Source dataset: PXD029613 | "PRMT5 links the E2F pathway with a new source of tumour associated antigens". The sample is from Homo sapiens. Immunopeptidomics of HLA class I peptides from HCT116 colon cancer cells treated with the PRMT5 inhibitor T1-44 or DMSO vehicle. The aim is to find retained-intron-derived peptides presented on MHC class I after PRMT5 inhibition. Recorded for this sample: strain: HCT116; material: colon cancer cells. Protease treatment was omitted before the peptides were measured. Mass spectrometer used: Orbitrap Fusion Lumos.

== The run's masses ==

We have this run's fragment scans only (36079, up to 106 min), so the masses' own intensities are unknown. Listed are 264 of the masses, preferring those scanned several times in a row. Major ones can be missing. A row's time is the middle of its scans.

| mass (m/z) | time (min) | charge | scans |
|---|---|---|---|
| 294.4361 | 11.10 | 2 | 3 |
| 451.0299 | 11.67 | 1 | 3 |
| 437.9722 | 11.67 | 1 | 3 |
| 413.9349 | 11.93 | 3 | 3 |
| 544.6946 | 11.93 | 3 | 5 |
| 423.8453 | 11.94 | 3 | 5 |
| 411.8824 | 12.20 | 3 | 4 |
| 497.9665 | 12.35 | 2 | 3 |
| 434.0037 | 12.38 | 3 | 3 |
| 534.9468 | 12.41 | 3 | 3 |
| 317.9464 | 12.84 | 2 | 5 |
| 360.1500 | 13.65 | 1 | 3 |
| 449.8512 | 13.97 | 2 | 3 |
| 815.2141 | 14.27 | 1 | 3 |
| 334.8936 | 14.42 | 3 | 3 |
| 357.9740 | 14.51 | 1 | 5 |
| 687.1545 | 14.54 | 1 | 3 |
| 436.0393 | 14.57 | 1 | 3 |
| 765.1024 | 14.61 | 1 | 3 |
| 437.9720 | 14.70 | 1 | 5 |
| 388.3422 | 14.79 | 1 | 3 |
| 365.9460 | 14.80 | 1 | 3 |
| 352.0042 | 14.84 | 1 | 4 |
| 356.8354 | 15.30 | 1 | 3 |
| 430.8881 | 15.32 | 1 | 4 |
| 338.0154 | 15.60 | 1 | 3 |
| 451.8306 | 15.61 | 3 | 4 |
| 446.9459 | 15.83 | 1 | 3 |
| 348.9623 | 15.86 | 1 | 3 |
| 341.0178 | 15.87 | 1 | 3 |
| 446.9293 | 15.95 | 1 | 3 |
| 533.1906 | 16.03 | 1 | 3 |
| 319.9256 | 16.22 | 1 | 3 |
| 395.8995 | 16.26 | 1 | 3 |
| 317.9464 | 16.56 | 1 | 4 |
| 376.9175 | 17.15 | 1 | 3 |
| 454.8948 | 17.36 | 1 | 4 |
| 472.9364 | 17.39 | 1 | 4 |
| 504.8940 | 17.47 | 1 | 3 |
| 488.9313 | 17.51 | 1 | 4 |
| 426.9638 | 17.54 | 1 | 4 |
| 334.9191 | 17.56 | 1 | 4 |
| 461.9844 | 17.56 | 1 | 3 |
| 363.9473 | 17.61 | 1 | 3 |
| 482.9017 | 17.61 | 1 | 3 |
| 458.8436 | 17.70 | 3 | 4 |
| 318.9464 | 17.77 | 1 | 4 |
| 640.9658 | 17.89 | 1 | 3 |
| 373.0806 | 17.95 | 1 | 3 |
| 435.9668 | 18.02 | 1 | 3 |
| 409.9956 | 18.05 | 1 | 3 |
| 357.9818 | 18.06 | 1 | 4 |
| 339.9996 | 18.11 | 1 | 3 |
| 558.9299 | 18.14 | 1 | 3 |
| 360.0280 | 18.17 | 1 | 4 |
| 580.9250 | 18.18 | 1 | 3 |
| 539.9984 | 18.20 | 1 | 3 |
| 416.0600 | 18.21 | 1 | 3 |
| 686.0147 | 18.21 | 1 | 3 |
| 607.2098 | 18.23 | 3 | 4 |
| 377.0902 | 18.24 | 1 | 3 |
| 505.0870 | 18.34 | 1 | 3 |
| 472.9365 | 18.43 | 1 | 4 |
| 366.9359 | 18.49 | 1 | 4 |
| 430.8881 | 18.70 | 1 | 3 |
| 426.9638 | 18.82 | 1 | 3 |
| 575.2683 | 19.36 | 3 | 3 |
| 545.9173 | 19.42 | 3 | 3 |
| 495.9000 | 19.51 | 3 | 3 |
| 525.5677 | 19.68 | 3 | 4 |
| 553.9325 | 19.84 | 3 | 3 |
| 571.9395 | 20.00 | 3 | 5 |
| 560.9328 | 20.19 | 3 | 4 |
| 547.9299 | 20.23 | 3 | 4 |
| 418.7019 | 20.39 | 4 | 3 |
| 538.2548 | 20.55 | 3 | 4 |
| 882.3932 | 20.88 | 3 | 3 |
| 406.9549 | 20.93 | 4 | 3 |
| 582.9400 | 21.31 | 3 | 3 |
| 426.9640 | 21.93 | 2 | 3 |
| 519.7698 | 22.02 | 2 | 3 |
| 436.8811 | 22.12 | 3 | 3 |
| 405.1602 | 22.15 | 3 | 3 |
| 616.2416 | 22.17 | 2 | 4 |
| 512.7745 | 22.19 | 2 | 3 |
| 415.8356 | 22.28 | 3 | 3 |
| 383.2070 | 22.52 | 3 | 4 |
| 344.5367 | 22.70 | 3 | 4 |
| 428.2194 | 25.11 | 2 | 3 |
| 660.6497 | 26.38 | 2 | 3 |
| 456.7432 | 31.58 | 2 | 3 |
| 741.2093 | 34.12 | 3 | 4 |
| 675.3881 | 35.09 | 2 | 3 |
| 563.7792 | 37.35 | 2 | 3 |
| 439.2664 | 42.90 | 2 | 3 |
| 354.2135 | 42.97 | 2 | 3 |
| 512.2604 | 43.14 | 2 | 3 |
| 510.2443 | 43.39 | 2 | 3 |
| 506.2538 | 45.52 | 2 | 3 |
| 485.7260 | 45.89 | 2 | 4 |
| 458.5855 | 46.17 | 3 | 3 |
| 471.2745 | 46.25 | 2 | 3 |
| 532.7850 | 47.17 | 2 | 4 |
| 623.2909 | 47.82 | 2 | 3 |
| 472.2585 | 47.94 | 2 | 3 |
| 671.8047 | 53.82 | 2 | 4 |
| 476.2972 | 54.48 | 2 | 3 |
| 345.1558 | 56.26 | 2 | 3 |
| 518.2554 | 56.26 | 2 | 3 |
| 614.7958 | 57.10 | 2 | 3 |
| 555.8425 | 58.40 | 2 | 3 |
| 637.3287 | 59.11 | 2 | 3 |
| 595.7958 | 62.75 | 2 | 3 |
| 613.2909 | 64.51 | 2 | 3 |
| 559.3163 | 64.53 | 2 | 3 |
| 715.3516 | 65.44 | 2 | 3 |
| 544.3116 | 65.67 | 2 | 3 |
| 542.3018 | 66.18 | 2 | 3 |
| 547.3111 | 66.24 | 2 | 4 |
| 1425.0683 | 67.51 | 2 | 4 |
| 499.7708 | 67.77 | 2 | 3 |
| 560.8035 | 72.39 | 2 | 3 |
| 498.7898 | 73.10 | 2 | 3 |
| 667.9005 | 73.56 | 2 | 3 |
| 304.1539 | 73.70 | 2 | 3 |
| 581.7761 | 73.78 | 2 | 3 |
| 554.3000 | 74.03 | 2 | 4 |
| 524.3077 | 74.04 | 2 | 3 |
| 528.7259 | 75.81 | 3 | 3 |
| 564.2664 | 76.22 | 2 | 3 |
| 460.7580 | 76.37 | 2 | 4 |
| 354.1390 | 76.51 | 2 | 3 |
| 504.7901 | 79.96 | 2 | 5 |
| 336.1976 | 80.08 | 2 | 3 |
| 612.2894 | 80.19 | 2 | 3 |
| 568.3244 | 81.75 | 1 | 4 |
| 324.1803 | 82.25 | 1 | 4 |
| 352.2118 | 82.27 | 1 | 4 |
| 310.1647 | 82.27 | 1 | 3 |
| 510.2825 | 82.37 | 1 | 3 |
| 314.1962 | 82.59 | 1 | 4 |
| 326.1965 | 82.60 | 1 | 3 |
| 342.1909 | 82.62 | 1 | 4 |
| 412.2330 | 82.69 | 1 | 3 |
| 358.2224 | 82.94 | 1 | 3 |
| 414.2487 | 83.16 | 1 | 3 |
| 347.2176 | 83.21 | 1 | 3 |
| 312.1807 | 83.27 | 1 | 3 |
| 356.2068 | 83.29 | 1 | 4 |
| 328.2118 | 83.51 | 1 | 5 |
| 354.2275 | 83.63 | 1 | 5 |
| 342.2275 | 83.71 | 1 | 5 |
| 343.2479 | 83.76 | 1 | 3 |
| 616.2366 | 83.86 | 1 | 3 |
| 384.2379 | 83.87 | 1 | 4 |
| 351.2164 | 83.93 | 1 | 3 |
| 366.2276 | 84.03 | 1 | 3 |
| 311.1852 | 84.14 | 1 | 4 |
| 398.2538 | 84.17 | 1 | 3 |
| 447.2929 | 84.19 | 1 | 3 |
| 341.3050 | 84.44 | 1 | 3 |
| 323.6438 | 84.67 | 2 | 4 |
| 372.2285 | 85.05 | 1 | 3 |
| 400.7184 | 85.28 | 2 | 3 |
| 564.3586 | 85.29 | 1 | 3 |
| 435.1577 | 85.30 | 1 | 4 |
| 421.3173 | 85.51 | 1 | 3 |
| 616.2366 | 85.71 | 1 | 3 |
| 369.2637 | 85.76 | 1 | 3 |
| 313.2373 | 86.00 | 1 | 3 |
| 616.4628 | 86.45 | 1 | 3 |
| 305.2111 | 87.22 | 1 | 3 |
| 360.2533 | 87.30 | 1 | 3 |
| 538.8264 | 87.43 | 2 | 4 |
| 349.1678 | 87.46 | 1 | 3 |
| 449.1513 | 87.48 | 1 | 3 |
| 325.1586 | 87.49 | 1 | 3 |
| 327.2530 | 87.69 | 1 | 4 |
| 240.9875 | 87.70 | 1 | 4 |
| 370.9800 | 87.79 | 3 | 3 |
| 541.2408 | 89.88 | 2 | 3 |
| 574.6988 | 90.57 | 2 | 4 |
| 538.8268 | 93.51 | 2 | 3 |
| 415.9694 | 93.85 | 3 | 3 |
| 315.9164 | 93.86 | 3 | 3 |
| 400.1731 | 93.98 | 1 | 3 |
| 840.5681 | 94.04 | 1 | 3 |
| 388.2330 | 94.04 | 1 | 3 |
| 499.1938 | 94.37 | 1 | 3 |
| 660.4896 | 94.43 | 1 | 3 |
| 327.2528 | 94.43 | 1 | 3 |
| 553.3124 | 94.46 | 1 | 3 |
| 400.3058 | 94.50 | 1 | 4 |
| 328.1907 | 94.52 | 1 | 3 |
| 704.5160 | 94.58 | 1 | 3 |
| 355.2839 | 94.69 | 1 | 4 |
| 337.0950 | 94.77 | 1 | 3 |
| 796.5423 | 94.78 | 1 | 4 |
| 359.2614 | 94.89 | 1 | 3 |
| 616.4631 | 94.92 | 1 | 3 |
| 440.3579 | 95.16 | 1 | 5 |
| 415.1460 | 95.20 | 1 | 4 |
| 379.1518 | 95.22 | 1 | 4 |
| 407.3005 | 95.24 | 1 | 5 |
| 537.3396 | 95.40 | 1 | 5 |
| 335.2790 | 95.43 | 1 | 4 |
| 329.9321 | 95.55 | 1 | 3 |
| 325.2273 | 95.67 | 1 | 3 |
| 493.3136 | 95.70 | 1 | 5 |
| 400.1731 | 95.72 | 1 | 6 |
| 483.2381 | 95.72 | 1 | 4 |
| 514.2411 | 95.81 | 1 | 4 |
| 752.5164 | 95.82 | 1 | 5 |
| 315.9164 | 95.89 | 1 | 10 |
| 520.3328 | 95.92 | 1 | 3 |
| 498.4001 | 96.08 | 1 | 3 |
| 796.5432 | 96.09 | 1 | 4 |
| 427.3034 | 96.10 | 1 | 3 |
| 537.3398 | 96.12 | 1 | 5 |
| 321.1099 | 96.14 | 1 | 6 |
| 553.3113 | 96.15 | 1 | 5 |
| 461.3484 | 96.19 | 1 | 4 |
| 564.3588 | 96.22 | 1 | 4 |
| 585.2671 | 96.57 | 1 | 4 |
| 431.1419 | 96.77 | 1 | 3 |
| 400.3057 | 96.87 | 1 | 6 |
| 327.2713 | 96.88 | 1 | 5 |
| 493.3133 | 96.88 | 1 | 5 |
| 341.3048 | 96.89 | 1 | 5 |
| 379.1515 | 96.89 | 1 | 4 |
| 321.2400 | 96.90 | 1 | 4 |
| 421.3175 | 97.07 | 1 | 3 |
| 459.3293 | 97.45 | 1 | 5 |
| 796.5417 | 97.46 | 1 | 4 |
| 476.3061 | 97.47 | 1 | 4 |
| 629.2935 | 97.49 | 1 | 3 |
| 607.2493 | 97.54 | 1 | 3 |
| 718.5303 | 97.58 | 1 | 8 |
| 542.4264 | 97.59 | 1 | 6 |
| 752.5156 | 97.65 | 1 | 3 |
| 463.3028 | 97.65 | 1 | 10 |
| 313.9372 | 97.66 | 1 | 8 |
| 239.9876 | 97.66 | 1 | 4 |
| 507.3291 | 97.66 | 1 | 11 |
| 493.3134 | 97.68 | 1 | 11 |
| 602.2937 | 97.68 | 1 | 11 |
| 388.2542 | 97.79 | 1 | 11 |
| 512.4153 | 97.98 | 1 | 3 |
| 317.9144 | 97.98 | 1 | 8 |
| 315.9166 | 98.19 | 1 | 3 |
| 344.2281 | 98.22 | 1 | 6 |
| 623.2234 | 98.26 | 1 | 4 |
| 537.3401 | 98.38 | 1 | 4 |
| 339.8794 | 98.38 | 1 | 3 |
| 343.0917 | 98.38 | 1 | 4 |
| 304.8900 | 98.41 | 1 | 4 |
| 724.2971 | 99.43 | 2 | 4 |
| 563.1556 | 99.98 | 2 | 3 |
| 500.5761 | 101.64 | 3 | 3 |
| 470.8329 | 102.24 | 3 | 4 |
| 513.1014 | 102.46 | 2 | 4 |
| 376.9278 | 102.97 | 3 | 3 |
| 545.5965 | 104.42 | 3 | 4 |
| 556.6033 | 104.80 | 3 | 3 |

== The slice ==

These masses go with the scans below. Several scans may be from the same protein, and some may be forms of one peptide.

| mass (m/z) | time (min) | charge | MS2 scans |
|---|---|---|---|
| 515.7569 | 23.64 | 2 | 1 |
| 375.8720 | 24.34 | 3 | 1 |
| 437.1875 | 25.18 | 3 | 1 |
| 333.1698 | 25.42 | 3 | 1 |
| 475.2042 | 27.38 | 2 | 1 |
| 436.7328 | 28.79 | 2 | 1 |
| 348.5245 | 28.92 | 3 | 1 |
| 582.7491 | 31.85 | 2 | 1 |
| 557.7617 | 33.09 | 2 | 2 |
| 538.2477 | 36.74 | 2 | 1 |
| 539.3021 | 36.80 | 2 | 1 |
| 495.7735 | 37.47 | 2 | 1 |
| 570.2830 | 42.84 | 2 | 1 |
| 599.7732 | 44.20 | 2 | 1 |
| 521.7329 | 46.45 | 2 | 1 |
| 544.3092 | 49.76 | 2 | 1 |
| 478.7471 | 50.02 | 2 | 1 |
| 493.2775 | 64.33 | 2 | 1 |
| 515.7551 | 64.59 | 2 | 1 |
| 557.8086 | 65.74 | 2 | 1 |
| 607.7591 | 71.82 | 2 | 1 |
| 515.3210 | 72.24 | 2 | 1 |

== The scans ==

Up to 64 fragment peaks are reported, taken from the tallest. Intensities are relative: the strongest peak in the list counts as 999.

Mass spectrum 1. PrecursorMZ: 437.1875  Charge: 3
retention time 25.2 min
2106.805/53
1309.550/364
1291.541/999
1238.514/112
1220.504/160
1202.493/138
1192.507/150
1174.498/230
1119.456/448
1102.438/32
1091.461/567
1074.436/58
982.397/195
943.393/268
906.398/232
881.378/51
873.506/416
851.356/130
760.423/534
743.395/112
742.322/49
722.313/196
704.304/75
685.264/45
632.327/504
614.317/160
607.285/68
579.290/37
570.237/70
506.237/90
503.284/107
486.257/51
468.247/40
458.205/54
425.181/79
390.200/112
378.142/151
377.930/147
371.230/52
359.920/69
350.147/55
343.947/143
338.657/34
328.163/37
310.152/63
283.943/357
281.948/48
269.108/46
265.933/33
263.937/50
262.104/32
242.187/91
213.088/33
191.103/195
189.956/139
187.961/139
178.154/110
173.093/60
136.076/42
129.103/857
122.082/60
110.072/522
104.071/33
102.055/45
Marked peaks: y2 = 191.103; y3 = 328.163; b3 = 378.142; b4 = 506.237; b5 = 607.285; b6 = 722.313; b7 = 851.356; b8 = 982.397; b9 = 1119.456; b10 = 1220.504; y2-H2O = 173.093; y3-H2O = 310.152; y5-H2O = 570.237; y6-H2O = 685.264; b6-H2O = 704.304; b9-NH3 = 1102.438; b10-H2O = 1202.493; a2 = 213.088; a3 = 350.147; a5 = 579.290; a9 = 1091.461; a10 = 1192.507; precursor = 1309.550; immonium E = 102.055; immonium H = 110.072
Sequences that fit:
1. (-17.03)-QEHKTDEMHTA [firm]
Source protein: Ankyrin repeat and KH domain-containing protein 1 (ANKHD1, Q8IWZ3) (or a close relative)

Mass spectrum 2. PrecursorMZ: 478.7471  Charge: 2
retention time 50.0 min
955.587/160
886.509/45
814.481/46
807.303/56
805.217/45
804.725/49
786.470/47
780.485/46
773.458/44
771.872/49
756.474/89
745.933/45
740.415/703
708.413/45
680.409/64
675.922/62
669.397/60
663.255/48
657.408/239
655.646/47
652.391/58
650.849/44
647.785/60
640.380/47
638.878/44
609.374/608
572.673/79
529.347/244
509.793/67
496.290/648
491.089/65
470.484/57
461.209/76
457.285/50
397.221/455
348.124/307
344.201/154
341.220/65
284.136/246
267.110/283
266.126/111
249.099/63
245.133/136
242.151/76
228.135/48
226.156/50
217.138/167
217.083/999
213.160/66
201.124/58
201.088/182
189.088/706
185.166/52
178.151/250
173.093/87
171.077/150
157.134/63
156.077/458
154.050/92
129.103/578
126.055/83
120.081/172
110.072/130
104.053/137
Marked peaks: y1 = 156.077; y2 = 284.136; y3 = 397.221; y4 = 496.290; y5 = 609.374; y6 = 740.415; b2 = 217.083; b3 = 348.124; b4 = 461.209; y2-H2O = 266.126; y2-NH3 = 267.110; a2 = 189.088; int. LV-CO = 185.166; int. LV = 213.160; int. ML-CO = 217.138; int. IQ = 242.151; int. ML = 245.133; int. VIQ = 341.220; int. MLV = 344.201; int. MLVI = 457.285; immonium M = 104.053; immonium H = 110.072
Sequences that fit:
1. SEMLVIQH [firm]
Source protein: Forkhead box protein M1 (FOXM1, Q08050)

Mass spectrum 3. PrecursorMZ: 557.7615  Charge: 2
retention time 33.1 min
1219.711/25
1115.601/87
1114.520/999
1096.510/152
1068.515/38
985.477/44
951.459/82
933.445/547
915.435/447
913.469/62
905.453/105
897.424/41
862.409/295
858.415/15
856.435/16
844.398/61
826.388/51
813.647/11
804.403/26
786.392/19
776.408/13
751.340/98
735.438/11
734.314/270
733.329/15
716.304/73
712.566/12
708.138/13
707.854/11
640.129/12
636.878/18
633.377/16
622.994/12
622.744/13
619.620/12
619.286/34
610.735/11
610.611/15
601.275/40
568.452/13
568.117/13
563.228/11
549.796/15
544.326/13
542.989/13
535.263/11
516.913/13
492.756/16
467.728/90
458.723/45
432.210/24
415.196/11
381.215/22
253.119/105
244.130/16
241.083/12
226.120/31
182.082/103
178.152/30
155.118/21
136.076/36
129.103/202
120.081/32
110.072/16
Marked peaks: y1 = 182.082; y2 = 253.119; y3 = 381.215; y7 = 856.435; y8 = 985.477; b3 = 415.196; b5 = 619.286; b6 = 734.314; b7 = 862.409; b8 = 933.445; b2-H2O = 241.083; b5-H2O = 601.275; b6-H2O = 716.304; b7-H2O = 844.398; b8-H2O = 915.435; a8 = 905.453; precursor = 1114.520; int. DK = 244.130; immonium F = 120.081; immonium Y = 136.076
Sequences that fit:
1. EERGFDKAY [firm]
Source protein: Barrier-to-autointegration factor (BANF1, O75531)

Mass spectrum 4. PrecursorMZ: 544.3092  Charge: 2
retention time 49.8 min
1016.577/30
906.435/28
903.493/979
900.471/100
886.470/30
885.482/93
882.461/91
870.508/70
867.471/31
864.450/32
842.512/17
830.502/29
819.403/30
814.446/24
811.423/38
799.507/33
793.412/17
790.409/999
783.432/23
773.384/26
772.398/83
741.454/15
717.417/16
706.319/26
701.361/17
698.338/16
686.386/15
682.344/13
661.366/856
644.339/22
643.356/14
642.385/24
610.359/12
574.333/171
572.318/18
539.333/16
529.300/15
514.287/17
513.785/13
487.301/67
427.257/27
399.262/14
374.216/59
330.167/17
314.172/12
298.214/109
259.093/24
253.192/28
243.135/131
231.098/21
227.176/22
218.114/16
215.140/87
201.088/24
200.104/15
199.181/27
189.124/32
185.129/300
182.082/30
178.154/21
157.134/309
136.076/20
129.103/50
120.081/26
Marked peaks: y2 = 218.114; y3 = 374.216; y4 = 487.301; y5 = 574.333; y6 = 661.366; y7 = 790.409; y8 = 903.493; y9 = 1016.577; b2 = 185.129; b3 = 298.214; b4 = 427.257; b5 = 514.287; b8 = 870.508; y2-H2O = 200.104; y2-NH3 = 201.088; y6-H2O = 643.356; y6-NH3 = 644.339; y7-H2O = 772.398; y7-NH3 = 773.384; y8-H2O = 885.482; y8-NH3 = 886.470; a2 = 157.134; a4 = 399.262; a8 = 842.512; int. LL-CO = 199.181; int. LE-CO = 215.140; int. LL = 227.176; int. LE = 243.135; int. LES = 330.167
Sequences that fit:
1. ALLESSLRQA [firm]
Source protein: G1/S-specific cyclin-D1 (CCND1, P24385)

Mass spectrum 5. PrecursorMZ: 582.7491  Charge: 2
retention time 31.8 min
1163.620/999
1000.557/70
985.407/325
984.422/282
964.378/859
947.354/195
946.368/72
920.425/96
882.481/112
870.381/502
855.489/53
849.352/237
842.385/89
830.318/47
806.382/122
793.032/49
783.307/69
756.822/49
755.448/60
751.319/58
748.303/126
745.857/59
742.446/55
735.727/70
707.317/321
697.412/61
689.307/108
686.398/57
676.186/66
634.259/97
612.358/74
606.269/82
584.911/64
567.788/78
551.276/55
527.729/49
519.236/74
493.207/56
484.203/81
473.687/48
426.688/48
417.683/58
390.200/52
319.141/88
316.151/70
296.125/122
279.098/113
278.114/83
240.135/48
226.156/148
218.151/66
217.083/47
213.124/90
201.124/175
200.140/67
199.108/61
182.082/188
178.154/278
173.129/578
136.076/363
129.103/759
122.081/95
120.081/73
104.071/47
Marked peaks: y1 = 182.082; y2 = 319.141; y5 = 634.259; y6 = 748.303; y7 = 849.352; y8 = 964.378; b2 = 201.124; b3 = 316.151; y8-H2O = 946.368; y8-NH3 = 947.354; y8-H2O++ = 473.687; a2 = 173.129; immonium Y = 136.076
Sequences that fit:
1. SLDTNNNSHY [firm]
Source protein: Activating transcription factor 7-interacting protein 2 (ATF7IP2, Q5U623)

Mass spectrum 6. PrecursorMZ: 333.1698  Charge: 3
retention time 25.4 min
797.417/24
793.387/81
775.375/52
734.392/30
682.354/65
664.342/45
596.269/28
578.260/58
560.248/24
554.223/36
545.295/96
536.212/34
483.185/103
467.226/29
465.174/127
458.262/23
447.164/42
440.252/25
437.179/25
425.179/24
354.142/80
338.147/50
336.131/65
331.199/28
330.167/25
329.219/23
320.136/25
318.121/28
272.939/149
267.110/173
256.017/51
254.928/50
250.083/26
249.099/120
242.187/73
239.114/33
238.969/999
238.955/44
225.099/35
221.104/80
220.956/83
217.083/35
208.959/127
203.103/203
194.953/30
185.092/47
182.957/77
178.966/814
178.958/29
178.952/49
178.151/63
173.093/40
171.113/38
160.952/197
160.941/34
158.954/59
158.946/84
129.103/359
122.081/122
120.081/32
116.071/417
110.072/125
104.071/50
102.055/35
Marked peaks: y1 = 116.071; y2 = 203.103; y3 = 331.199; y7 = 797.417; b3 = 338.147; b4 = 425.179; b5 = 554.223; y2-H2O = 185.092; b3-H2O = 320.136; b5-H2O = 536.212; a2 = 173.093; immonium E = 102.055; immonium H = 110.072
Sequences that fit:
1. AEHSELKSP [firm]
Source protein: snRNA-activating protein complex subunit 2 (SNAPC2, Q13487)

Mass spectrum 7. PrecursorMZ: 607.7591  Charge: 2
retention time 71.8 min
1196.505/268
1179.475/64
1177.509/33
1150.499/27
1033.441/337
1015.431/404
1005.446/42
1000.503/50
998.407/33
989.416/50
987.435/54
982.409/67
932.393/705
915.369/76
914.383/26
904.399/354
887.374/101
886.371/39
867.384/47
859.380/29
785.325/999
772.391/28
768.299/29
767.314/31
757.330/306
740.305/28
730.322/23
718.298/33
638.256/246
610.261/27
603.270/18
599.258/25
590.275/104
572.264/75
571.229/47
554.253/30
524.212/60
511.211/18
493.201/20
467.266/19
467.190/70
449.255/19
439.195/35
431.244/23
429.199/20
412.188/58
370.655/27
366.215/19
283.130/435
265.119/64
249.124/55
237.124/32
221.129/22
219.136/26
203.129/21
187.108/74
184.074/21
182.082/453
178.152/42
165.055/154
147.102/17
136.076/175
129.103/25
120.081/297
Marked peaks: y1 = 182.082; y2 = 283.130; b4 = 467.190; b5 = 524.212; b6 = 638.256; b7 = 785.325; b8 = 932.393; b9 = 1033.441; y2-H2O = 265.119; y3-H2O = 412.188; y6-H2O = 730.322; y7-H2O = 867.384; y8-H2O = 982.409; b7-H2O = 767.314; b7-NH3 = 768.299; b8-H2O = 914.383; b8-NH3 = 915.369; b9-H2O = 1015.431; a2 = 187.108; a4 = 439.195; a6 = 610.261; a7 = 757.330; a8 = 904.399; a9 = 1005.446; int. FT-CO = 221.129; int. FT = 249.124; immonium F = 120.081; immonium Y = 136.076
Sequences that fit:
1. DVDHGNFFTY [firm]
Source protein: E3 ubiquitin-protein ligase UHRF1 (UHRF1, Q96T88)

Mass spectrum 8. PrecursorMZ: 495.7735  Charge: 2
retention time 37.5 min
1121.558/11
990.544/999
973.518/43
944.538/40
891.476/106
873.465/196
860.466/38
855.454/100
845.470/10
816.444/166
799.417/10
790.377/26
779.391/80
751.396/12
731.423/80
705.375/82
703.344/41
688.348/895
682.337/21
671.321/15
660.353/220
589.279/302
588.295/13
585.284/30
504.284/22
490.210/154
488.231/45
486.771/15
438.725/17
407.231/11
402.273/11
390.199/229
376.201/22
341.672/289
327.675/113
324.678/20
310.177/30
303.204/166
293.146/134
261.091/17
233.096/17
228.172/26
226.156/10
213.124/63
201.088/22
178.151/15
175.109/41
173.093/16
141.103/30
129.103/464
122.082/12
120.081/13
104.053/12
Marked peaks: y2 = 175.109; y3 = 303.204; y4 = 402.273; b4 = 490.210; b5 = 589.279; b6 = 688.348; b7 = 816.444; b8 = 873.465; b6-NH3 = 671.321; b7-NH3 = 799.417; b8-H2O = 855.454; a6 = 660.353; a8 = 845.470; precursor-H2O++ = 486.771; precursor = 990.544; immonium M = 104.053
Sequences that fit:
1. RMSDVVKGV [firm]
Source protein: La-related protein 4 (LARP4, Q71RC2)

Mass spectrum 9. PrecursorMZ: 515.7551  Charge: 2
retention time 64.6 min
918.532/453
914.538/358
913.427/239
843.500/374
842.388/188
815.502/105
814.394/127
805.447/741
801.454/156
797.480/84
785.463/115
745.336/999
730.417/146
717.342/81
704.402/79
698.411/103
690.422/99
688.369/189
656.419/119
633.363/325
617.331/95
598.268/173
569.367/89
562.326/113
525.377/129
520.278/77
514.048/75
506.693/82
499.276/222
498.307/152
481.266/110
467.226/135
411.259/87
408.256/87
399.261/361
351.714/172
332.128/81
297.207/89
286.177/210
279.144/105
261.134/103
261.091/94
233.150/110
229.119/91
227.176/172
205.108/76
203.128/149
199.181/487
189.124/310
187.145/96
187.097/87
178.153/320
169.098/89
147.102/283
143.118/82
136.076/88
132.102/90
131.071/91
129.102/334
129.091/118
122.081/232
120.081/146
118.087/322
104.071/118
Marked peaks: y1 = 118.087; y2 = 189.124; y3 = 286.177; b4 = 467.226; b5 = 598.268; b6 = 745.336; b7 = 842.388; b8 = 913.427; a6 = 717.342; a7 = 814.394; immonium F = 120.081
Sequences that fit:
1. SLHEMFPAV [firm]
Source protein: Tetratricopeptide repeat protein 33 (TTC33, Q6PID6)
Probably co-isolated: ILDKYPLAV, 2+, precursor 516.31. Ions: b2 = 227.176; y4 = 399.261; y5 = 562.326; b5 = 633.363; y6 = 690.422; b6 = 730.417; y7 = 805.447; b7 = 843.500; b8 = 914.538; y8 = 918.532

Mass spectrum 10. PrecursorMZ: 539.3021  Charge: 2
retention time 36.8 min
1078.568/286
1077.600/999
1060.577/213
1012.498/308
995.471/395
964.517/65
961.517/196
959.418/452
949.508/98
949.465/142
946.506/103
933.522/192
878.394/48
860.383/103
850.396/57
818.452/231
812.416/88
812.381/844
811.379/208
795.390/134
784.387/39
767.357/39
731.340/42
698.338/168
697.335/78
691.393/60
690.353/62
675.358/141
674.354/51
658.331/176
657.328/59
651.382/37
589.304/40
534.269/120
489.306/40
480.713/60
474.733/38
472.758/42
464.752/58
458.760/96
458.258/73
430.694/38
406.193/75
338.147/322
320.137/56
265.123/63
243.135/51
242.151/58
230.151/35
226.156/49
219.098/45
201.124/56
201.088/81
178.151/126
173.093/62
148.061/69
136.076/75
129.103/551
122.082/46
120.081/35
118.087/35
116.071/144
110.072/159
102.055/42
Marked peaks: y4 = 489.306; y8 = 949.508; b5 = 589.304; b6 = 690.353; b7 = 818.452; b8 = 946.506; y2-H2O = 242.151; y2-NH3 = 243.135; b8-H2O++ = 464.752; precursor = 1077.600; immonium E = 102.055
Sequences that fit:
1. KMSEITKQL [good]
Source protein: Unconventional myosin-Vc (MYO5C, Q9NQX4)
Probably co-isolated: AEHPVYNM(+15.99)V, 2+, precursor 538.25. Ions: y1 = 118.087; b2 = 201.088; y2 = 265.123; b3 = 338.147; b5 = 534.269; b6 = 697.335; b7 = 811.379

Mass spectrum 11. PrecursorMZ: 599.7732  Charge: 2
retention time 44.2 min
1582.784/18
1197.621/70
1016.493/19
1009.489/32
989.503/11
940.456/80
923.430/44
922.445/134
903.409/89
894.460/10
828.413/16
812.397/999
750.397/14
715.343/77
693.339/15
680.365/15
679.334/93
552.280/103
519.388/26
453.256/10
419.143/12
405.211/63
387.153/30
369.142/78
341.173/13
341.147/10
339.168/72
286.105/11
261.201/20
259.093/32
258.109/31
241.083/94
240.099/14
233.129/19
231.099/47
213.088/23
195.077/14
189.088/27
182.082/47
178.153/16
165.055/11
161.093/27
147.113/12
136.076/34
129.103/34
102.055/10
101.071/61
Marked peaks: y3 = 405.211; y4 = 552.280; y5 = 715.343; y6 = 812.397; y7 = 940.456; b2 = 259.093; b3 = 387.153; y7-H2O = 922.445; y7-NH3 = 923.430; b2-H2O = 241.083; b3-H2O = 369.142; a1 = 102.055; a2 = 231.099; int. EQ-H2O = 240.099; int. EQ = 258.109; int. PYFRE = 693.339; immonium Q = 101.071; immonium Y = 136.076
Sequences that fit:
1. EEQPYFRET [firm]
Source protein: Zinc finger protein 652 (ZNF652, Q9Y2D9)
Probably co-isolated: TSDDVKEQIY, 2+, precursor 599.28. Ions: y1 = 182.082; b2 = 189.088; b4 = 419.143; y5 = 680.365; y7 = 894.460; b8 = 903.409; y8 = 1009.489; b9 = 1016.493

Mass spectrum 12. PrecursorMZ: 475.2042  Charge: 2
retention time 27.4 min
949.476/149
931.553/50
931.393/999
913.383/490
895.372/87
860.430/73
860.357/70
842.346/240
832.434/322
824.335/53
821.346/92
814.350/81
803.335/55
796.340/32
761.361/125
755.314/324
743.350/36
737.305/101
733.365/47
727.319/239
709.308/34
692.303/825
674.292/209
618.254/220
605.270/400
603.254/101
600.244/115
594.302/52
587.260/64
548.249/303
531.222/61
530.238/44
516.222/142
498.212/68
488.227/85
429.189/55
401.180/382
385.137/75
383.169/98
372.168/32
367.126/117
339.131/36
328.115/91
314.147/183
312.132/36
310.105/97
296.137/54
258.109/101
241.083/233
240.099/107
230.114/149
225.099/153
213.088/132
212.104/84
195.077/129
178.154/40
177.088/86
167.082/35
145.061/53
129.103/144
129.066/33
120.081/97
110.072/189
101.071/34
Marked peaks: y2 = 177.088; y3 = 314.147; y4 = 401.180; y5 = 548.249; y6 = 605.270; y7 = 692.303; y8 = 821.346; b2 = 258.109; b8 = 860.357; y3-H2O = 296.137; y4-H2O = 383.169; y5-H2O = 530.238; y6-H2O = 587.260; y7-H2O = 674.292; y8-H2O = 803.335; b2-H2O = 240.099; b2-NH3 = 241.083; b3-NH3 = 328.115; b4-NH3 = 385.137; b5-H2O = 531.222; b6-H2O = 618.254; b7-H2O = 755.314; b8-H2O = 842.346; a1 = 101.071; a2 = 230.114; int. SG = 145.061; int. SH = 225.099; int. SHS = 312.132; int. FSH = 372.168; int. GFSH = 429.189; immonium H = 110.072; immonium F = 120.081
Sequences that fit:
1. QESGFSHSA [firm]
Source protein: F-box-like/WD repeat-containing protein TBL1Y (TBL1Y, Q9BQ87) (or a close relative)

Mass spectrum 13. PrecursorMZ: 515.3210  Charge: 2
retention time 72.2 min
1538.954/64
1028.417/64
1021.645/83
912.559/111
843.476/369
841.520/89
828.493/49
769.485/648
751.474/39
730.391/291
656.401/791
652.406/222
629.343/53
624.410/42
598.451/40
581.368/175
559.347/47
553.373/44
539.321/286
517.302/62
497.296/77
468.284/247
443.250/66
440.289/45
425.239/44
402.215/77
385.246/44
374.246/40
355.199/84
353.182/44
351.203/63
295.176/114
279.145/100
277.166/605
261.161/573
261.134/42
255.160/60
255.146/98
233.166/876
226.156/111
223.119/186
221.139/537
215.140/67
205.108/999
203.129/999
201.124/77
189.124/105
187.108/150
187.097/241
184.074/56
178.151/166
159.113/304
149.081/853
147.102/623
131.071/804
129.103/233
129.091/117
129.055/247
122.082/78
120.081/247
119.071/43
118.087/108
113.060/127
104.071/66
Marked peaks: y1 = 118.087; y2 = 189.124; y5 = 559.347; y6 = 656.401; y7 = 769.485; y7++ = 385.246; b2 = 261.161; b3 = 374.246; b7 = 841.520; b8 = 912.559; y7-H2O = 751.474; a2 = 233.166; int. PKE = 355.199; int. LPKE = 468.284; int. PKEIA = 539.321; immonium F = 120.081
Sequences that fit:
1. FILPKEIAV [firm]
Source protein: Anaphase-promoting complex subunit 1 (ANAPC1, Q9H1A4)

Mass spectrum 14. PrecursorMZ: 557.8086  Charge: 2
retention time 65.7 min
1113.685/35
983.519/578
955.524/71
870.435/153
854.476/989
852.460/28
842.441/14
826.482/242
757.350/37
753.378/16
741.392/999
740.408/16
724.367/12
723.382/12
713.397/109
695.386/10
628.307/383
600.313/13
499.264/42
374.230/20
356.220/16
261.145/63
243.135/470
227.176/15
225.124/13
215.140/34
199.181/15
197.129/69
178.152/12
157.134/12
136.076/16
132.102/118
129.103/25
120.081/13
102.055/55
Marked peaks: y1 = 132.102; y2 = 261.145; y3 = 374.230; b5 = 628.307; b6 = 741.392; b7 = 854.476; b8 = 983.519; y2-H2O = 243.135; y3-H2O = 356.220; b6-H2O = 723.382; b6-NH3 = 724.367; a5 = 600.313; a6 = 713.397; a7 = 826.482; a8 = 955.524; int. LI-CO = 199.181; int. LI = 227.176; immonium E = 102.055
Sequences that fit:
1. DLENRLIEL [fair]
2. VYHLDILEL [speculative]
3. DLERNLIEL [speculative]
Source protein: Beta-2-syntrophin (SNTB2, Q13425), if the peptide is right

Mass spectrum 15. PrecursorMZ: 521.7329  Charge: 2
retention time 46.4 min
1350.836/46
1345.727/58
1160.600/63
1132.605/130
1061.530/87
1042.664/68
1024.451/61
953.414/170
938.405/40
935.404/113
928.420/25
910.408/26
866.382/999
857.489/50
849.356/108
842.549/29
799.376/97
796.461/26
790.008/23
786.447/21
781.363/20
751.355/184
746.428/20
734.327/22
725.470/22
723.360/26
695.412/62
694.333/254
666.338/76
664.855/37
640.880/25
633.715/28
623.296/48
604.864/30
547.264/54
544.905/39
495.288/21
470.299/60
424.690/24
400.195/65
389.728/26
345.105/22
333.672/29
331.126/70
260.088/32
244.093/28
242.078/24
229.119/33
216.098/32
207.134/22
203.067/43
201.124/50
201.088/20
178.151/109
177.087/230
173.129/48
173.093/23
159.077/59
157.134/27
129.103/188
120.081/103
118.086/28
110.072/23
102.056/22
Marked peaks: y2 = 177.087; y7 = 799.376; y8 = 928.420; b2 = 244.093; b3 = 400.195; b4 = 547.264; b5 = 694.333; b6 = 751.355; b7 = 866.382; b8 = 953.414; y2-H2O = 159.077; y4-H2O = 331.126; y7-H2O = 781.363; y8-H2O = 910.408; b6-NH3 = 734.327; b7-NH3 = 849.356; b7-H2O++ = 424.690; b8-H2O = 935.404; a2 = 216.098; a5 = 666.338; a6 = 723.360; int. DS = 203.067; int. GDS-H2O = 242.078; int. GDS = 260.088; immonium E = 102.056; immonium F = 120.081
Sequences that fit:
1. NERFFGDSA [firm]
Source protein: Hypoxia up-regulated protein 1 (HYOU1, Q9Y4L1)

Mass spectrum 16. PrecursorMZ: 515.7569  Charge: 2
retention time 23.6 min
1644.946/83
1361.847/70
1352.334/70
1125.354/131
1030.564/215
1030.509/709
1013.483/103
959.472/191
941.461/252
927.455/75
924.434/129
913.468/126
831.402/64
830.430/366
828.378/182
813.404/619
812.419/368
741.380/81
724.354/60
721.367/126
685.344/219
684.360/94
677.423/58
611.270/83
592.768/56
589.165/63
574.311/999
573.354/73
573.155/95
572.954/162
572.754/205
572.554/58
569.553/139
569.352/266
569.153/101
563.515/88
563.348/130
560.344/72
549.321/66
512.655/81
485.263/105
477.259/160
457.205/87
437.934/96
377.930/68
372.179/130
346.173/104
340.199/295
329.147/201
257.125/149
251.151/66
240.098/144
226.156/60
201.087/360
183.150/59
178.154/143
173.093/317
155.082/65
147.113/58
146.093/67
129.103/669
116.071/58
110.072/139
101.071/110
Marked peaks: y3 = 340.199; y4 = 477.259; y5 = 574.311; y7 = 830.430; y8 = 959.472; b2 = 201.087; b3 = 329.147; b4 = 457.205; b7 = 828.378; b8 = 941.461; y6-NH3 = 685.344; y7-NH3 = 813.404; b8-NH3 = 924.434; a2 = 173.093; a8 = 913.468; precursor = 1030.509; int. HL = 251.151; int. QQ = 257.125; int. PHH = 372.179; int. PHHL = 485.263; immonium Q = 101.071; immonium H = 110.072
Sequences that fit:
1. AEQQPHHLA [firm]
Source protein: Endonuclease/exonuclease/phosphatase family domain-containing protein 1 (EEPD1, Q7L9B9)

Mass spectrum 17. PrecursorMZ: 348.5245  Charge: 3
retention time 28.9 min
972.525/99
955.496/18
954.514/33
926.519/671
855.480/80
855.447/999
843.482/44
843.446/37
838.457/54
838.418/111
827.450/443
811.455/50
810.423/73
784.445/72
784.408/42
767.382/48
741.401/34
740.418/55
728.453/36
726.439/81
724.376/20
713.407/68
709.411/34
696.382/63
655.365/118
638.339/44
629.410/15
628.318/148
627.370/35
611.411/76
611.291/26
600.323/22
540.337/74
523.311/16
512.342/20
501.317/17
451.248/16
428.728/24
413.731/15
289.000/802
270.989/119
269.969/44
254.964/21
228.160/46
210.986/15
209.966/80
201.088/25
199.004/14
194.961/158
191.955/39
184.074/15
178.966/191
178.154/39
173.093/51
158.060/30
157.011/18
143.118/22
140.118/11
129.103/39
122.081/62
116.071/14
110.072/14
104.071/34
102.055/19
Marked peaks: y6 = 728.453; y7 = 843.482; y8 = 972.525; b2 = 201.088; b5 = 628.318; b6 = 741.401; b7 = 855.447; b8 = 954.514; y7-NH3++ = 413.731; y8-NH3 = 955.496; b5-NH3 = 611.291; b6-NH3 = 724.376; b7-NH3 = 838.418; a2 = 173.093; a5 = 600.323; a6 = 713.407; a7 = 827.450; a8 = 926.519; int. RRIN = 540.337; immonium E = 102.055
Sequences that fit:
1. AEDRRINVA [firm]
Source protein: DNA-binding protein SMUBP-2 (IGHMBP2, P38935)

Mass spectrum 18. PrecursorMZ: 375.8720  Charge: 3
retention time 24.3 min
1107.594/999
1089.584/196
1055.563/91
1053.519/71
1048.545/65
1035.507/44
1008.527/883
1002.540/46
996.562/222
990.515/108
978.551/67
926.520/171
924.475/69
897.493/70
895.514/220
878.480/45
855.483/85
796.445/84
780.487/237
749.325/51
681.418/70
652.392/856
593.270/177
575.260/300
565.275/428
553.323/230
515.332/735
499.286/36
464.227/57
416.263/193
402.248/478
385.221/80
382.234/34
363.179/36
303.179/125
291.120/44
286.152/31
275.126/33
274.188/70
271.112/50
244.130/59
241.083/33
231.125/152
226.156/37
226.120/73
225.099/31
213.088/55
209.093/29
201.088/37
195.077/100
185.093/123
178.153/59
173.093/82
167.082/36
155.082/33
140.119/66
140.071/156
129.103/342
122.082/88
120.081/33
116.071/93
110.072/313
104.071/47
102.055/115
Marked peaks: y2 = 274.188; y3 = 402.248; y4 = 515.332; y5 = 652.392; y6 = 780.487; y7 = 895.514; y8 = 996.562; b8 = 1008.527; y3-NH3 = 385.221; y6-NH3++ = 382.234; y7-NH3 = 878.480; y8-H2O = 978.551; b2-H2O = 213.088; b5-H2O = 593.270; b8-H2O = 990.515; a1 = 102.055; int. DK = 244.130; immonium H = 110.072
Sequences that fit:
1. ETDKHLQRV [firm]
Source protein: Protein TALPID3 (KIAA0586, Q9BVV6)

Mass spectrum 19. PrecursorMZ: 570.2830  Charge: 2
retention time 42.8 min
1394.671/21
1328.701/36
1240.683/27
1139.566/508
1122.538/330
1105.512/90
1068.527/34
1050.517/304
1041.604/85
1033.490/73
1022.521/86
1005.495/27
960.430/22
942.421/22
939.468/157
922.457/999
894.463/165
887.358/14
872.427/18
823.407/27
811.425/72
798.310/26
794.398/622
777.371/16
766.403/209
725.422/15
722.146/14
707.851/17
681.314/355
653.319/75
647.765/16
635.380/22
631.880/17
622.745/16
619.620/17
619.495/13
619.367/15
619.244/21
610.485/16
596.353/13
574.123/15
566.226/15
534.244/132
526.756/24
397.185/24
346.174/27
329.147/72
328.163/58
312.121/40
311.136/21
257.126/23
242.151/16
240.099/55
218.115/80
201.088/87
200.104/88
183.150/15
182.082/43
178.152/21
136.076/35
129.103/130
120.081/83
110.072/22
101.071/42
Marked peaks: y2 = 218.115; y3 = 346.174; b3 = 397.185; b4 = 534.244; b5 = 681.314; b6 = 794.398; b7 = 922.457; b8 = 1050.517; y2-H2O = 200.104; y2-NH3 = 201.088; y3-H2O = 328.163; y3-NH3 = 329.147; b6-NH3 = 777.371; b8-NH3 = 1033.490; a5 = 653.319; a6 = 766.403; a7 = 894.463; a8 = 1022.521; precursor = 1139.566; int. LQ = 242.151; int. QQ = 257.126; immonium Q = 101.071; immonium H = 110.072; immonium F = 120.081
Sequences that fit:
1. (-17.03)-QERHFLQQA [firm]
Source protein: Nuclear pore glycoprotein p62 (NUP62, P37198)

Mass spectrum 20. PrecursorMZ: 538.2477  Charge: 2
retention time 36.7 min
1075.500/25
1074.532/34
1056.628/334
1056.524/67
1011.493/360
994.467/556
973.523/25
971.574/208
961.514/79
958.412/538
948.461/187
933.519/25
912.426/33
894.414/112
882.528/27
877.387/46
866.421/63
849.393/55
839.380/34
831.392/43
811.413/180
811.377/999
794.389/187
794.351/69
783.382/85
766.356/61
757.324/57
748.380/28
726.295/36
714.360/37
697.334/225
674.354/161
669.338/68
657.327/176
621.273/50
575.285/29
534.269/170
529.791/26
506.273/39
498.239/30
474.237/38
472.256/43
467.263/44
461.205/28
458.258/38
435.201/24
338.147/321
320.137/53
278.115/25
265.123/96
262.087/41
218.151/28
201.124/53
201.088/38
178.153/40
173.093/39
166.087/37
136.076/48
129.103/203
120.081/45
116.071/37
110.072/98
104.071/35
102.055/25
Marked peaks: y2 = 265.123; b2 = 201.088; b3 = 338.147; b4 = 435.201; b5 = 534.269; b6 = 697.334; b7 = 811.377; b8 = 958.412; y2-CH4SO = 201.124; y6-CH4SO = 674.354; y7-CH4SO = 811.413; b3-H2O = 320.137; b7-NH3 = 794.351; b8-CH4SO = 894.414; a2 = 173.093; a5 = 506.273; a6 = 669.338; a7 = 783.382; int. PVYN = 474.237; int. PVYNM(+15.99) = 621.273; immonium E = 102.055; immonium H = 110.072; immonium Y = 136.076
Sequences that fit:
1. AEHPVYNM(+15.99)V [firm]
Source protein: DNA topoisomerase 2-binding protein 1 (TOPBP1, Q92547)

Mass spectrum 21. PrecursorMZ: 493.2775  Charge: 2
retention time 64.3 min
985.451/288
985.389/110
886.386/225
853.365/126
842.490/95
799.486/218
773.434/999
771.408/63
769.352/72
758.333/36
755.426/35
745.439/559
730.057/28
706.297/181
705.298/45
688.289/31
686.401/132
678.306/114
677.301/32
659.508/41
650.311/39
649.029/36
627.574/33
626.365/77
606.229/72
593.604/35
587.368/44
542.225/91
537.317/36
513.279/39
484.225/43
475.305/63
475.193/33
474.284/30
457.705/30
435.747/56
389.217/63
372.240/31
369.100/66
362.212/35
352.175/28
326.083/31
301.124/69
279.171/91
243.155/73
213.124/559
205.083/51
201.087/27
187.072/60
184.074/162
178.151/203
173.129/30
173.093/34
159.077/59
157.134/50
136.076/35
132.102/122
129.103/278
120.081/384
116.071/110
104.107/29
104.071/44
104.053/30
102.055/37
Marked peaks: y1 = 116.071; y2 = 213.124; y6 = 686.401; y7 = 799.486; b2 = 187.072; b5 = 513.279; b6 = 626.365; b7 = 773.434; b8++ = 435.747; b7-H2O = 755.426; a2 = 159.077; a7 = 745.439; int. GRLF = 474.284; immonium E = 102.055; immonium F = 120.081
Sequences that fit:
1. GELGRLFPP [firm]
Source protein: Sharpin (SHARPIN, Q9H0F6)

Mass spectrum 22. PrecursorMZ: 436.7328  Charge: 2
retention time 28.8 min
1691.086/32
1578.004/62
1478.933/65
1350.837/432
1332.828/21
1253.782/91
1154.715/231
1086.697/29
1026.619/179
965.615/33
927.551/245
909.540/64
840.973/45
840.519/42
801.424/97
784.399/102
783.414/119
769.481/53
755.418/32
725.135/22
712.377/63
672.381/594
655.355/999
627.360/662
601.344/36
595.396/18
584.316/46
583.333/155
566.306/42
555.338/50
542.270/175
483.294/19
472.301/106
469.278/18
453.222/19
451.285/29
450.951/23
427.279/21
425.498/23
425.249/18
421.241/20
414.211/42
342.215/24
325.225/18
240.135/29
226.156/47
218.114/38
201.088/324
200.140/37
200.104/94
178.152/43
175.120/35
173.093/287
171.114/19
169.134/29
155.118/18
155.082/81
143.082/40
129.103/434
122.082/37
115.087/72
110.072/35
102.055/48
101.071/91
Marked peaks: y2 = 218.114; y7 = 672.381; y8 = 801.424; b2 = 201.088; b4 = 414.211; b6 = 542.270; b7 = 655.355; b8 = 783.414; y2-H2O = 200.104; y8-NH3 = 784.399; a2 = 173.093; a7 = 627.360; a8 = 755.418; immonium Q = 101.071; immonium E = 102.055
Sequences that fit:
1. AEGRAGLQA [firm]
Source protein: Serine/threonine-protein kinase MRCK gamma (CDC42BPG, Q6DT37)

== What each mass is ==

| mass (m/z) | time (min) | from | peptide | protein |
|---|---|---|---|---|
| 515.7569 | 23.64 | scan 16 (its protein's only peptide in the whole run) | AEQQPHHLA | EEPD1 (rests on one peptide) |
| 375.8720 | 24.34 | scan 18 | ETDKHLQRV | KIAA0586 |
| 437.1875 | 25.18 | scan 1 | (-17.03)-QEHKTDEMHTA | ANKHD1 (or a close relative) |
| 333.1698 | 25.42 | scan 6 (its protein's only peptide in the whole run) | AEHSELKSP | SNAPC2 (rests on one peptide) |
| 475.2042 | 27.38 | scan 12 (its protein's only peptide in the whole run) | QESGFSHSA | TBL1Y (or a close relative) (rests on one peptide) |
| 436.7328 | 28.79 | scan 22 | AEGRAGLQA | CDC42BPG |
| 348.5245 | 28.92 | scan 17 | AEDRRINVA | IGHMBP2 |
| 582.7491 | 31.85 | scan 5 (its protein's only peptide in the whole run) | SLDTNNNSHY | ATF7IP2 (rests on one peptide) |
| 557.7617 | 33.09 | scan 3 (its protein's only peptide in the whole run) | EERGFDKAY | BANF1 (rests on one peptide) |
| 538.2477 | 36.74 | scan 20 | AEHPVYNM(+15.99)V | TOPBP1 |
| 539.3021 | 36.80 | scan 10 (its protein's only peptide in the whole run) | KMSEITKQL | MYO5C (rests on one peptide) |
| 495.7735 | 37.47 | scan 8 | RMSDVVKGV | LARP4 |
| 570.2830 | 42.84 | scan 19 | (-17.03)-QERHFLQQA | NUP62 |
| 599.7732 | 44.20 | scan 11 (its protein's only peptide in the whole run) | EEQPYFRET | ZNF652 (rests on one peptide) |
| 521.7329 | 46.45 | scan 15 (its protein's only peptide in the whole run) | NERFFGDSA | HYOU1 (rests on one peptide) |
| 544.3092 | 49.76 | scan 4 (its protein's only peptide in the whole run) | ALLESSLRQA | CCND1 (rests on one peptide) |
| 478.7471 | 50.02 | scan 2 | SEMLVIQH | FOXM1 |
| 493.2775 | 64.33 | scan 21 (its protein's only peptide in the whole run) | GELGRLFPP | SHARPIN (rests on one peptide) |
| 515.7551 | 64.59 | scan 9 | SLHEMFPAV | TTC33 |
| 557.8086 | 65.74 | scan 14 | DLENRLIEL (uncertain) | SNTB2, if the peptide is right |
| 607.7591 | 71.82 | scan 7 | DVDHGNFFTY | UHRF1 |
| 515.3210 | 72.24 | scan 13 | FILPKEIAV | ANAPC1 |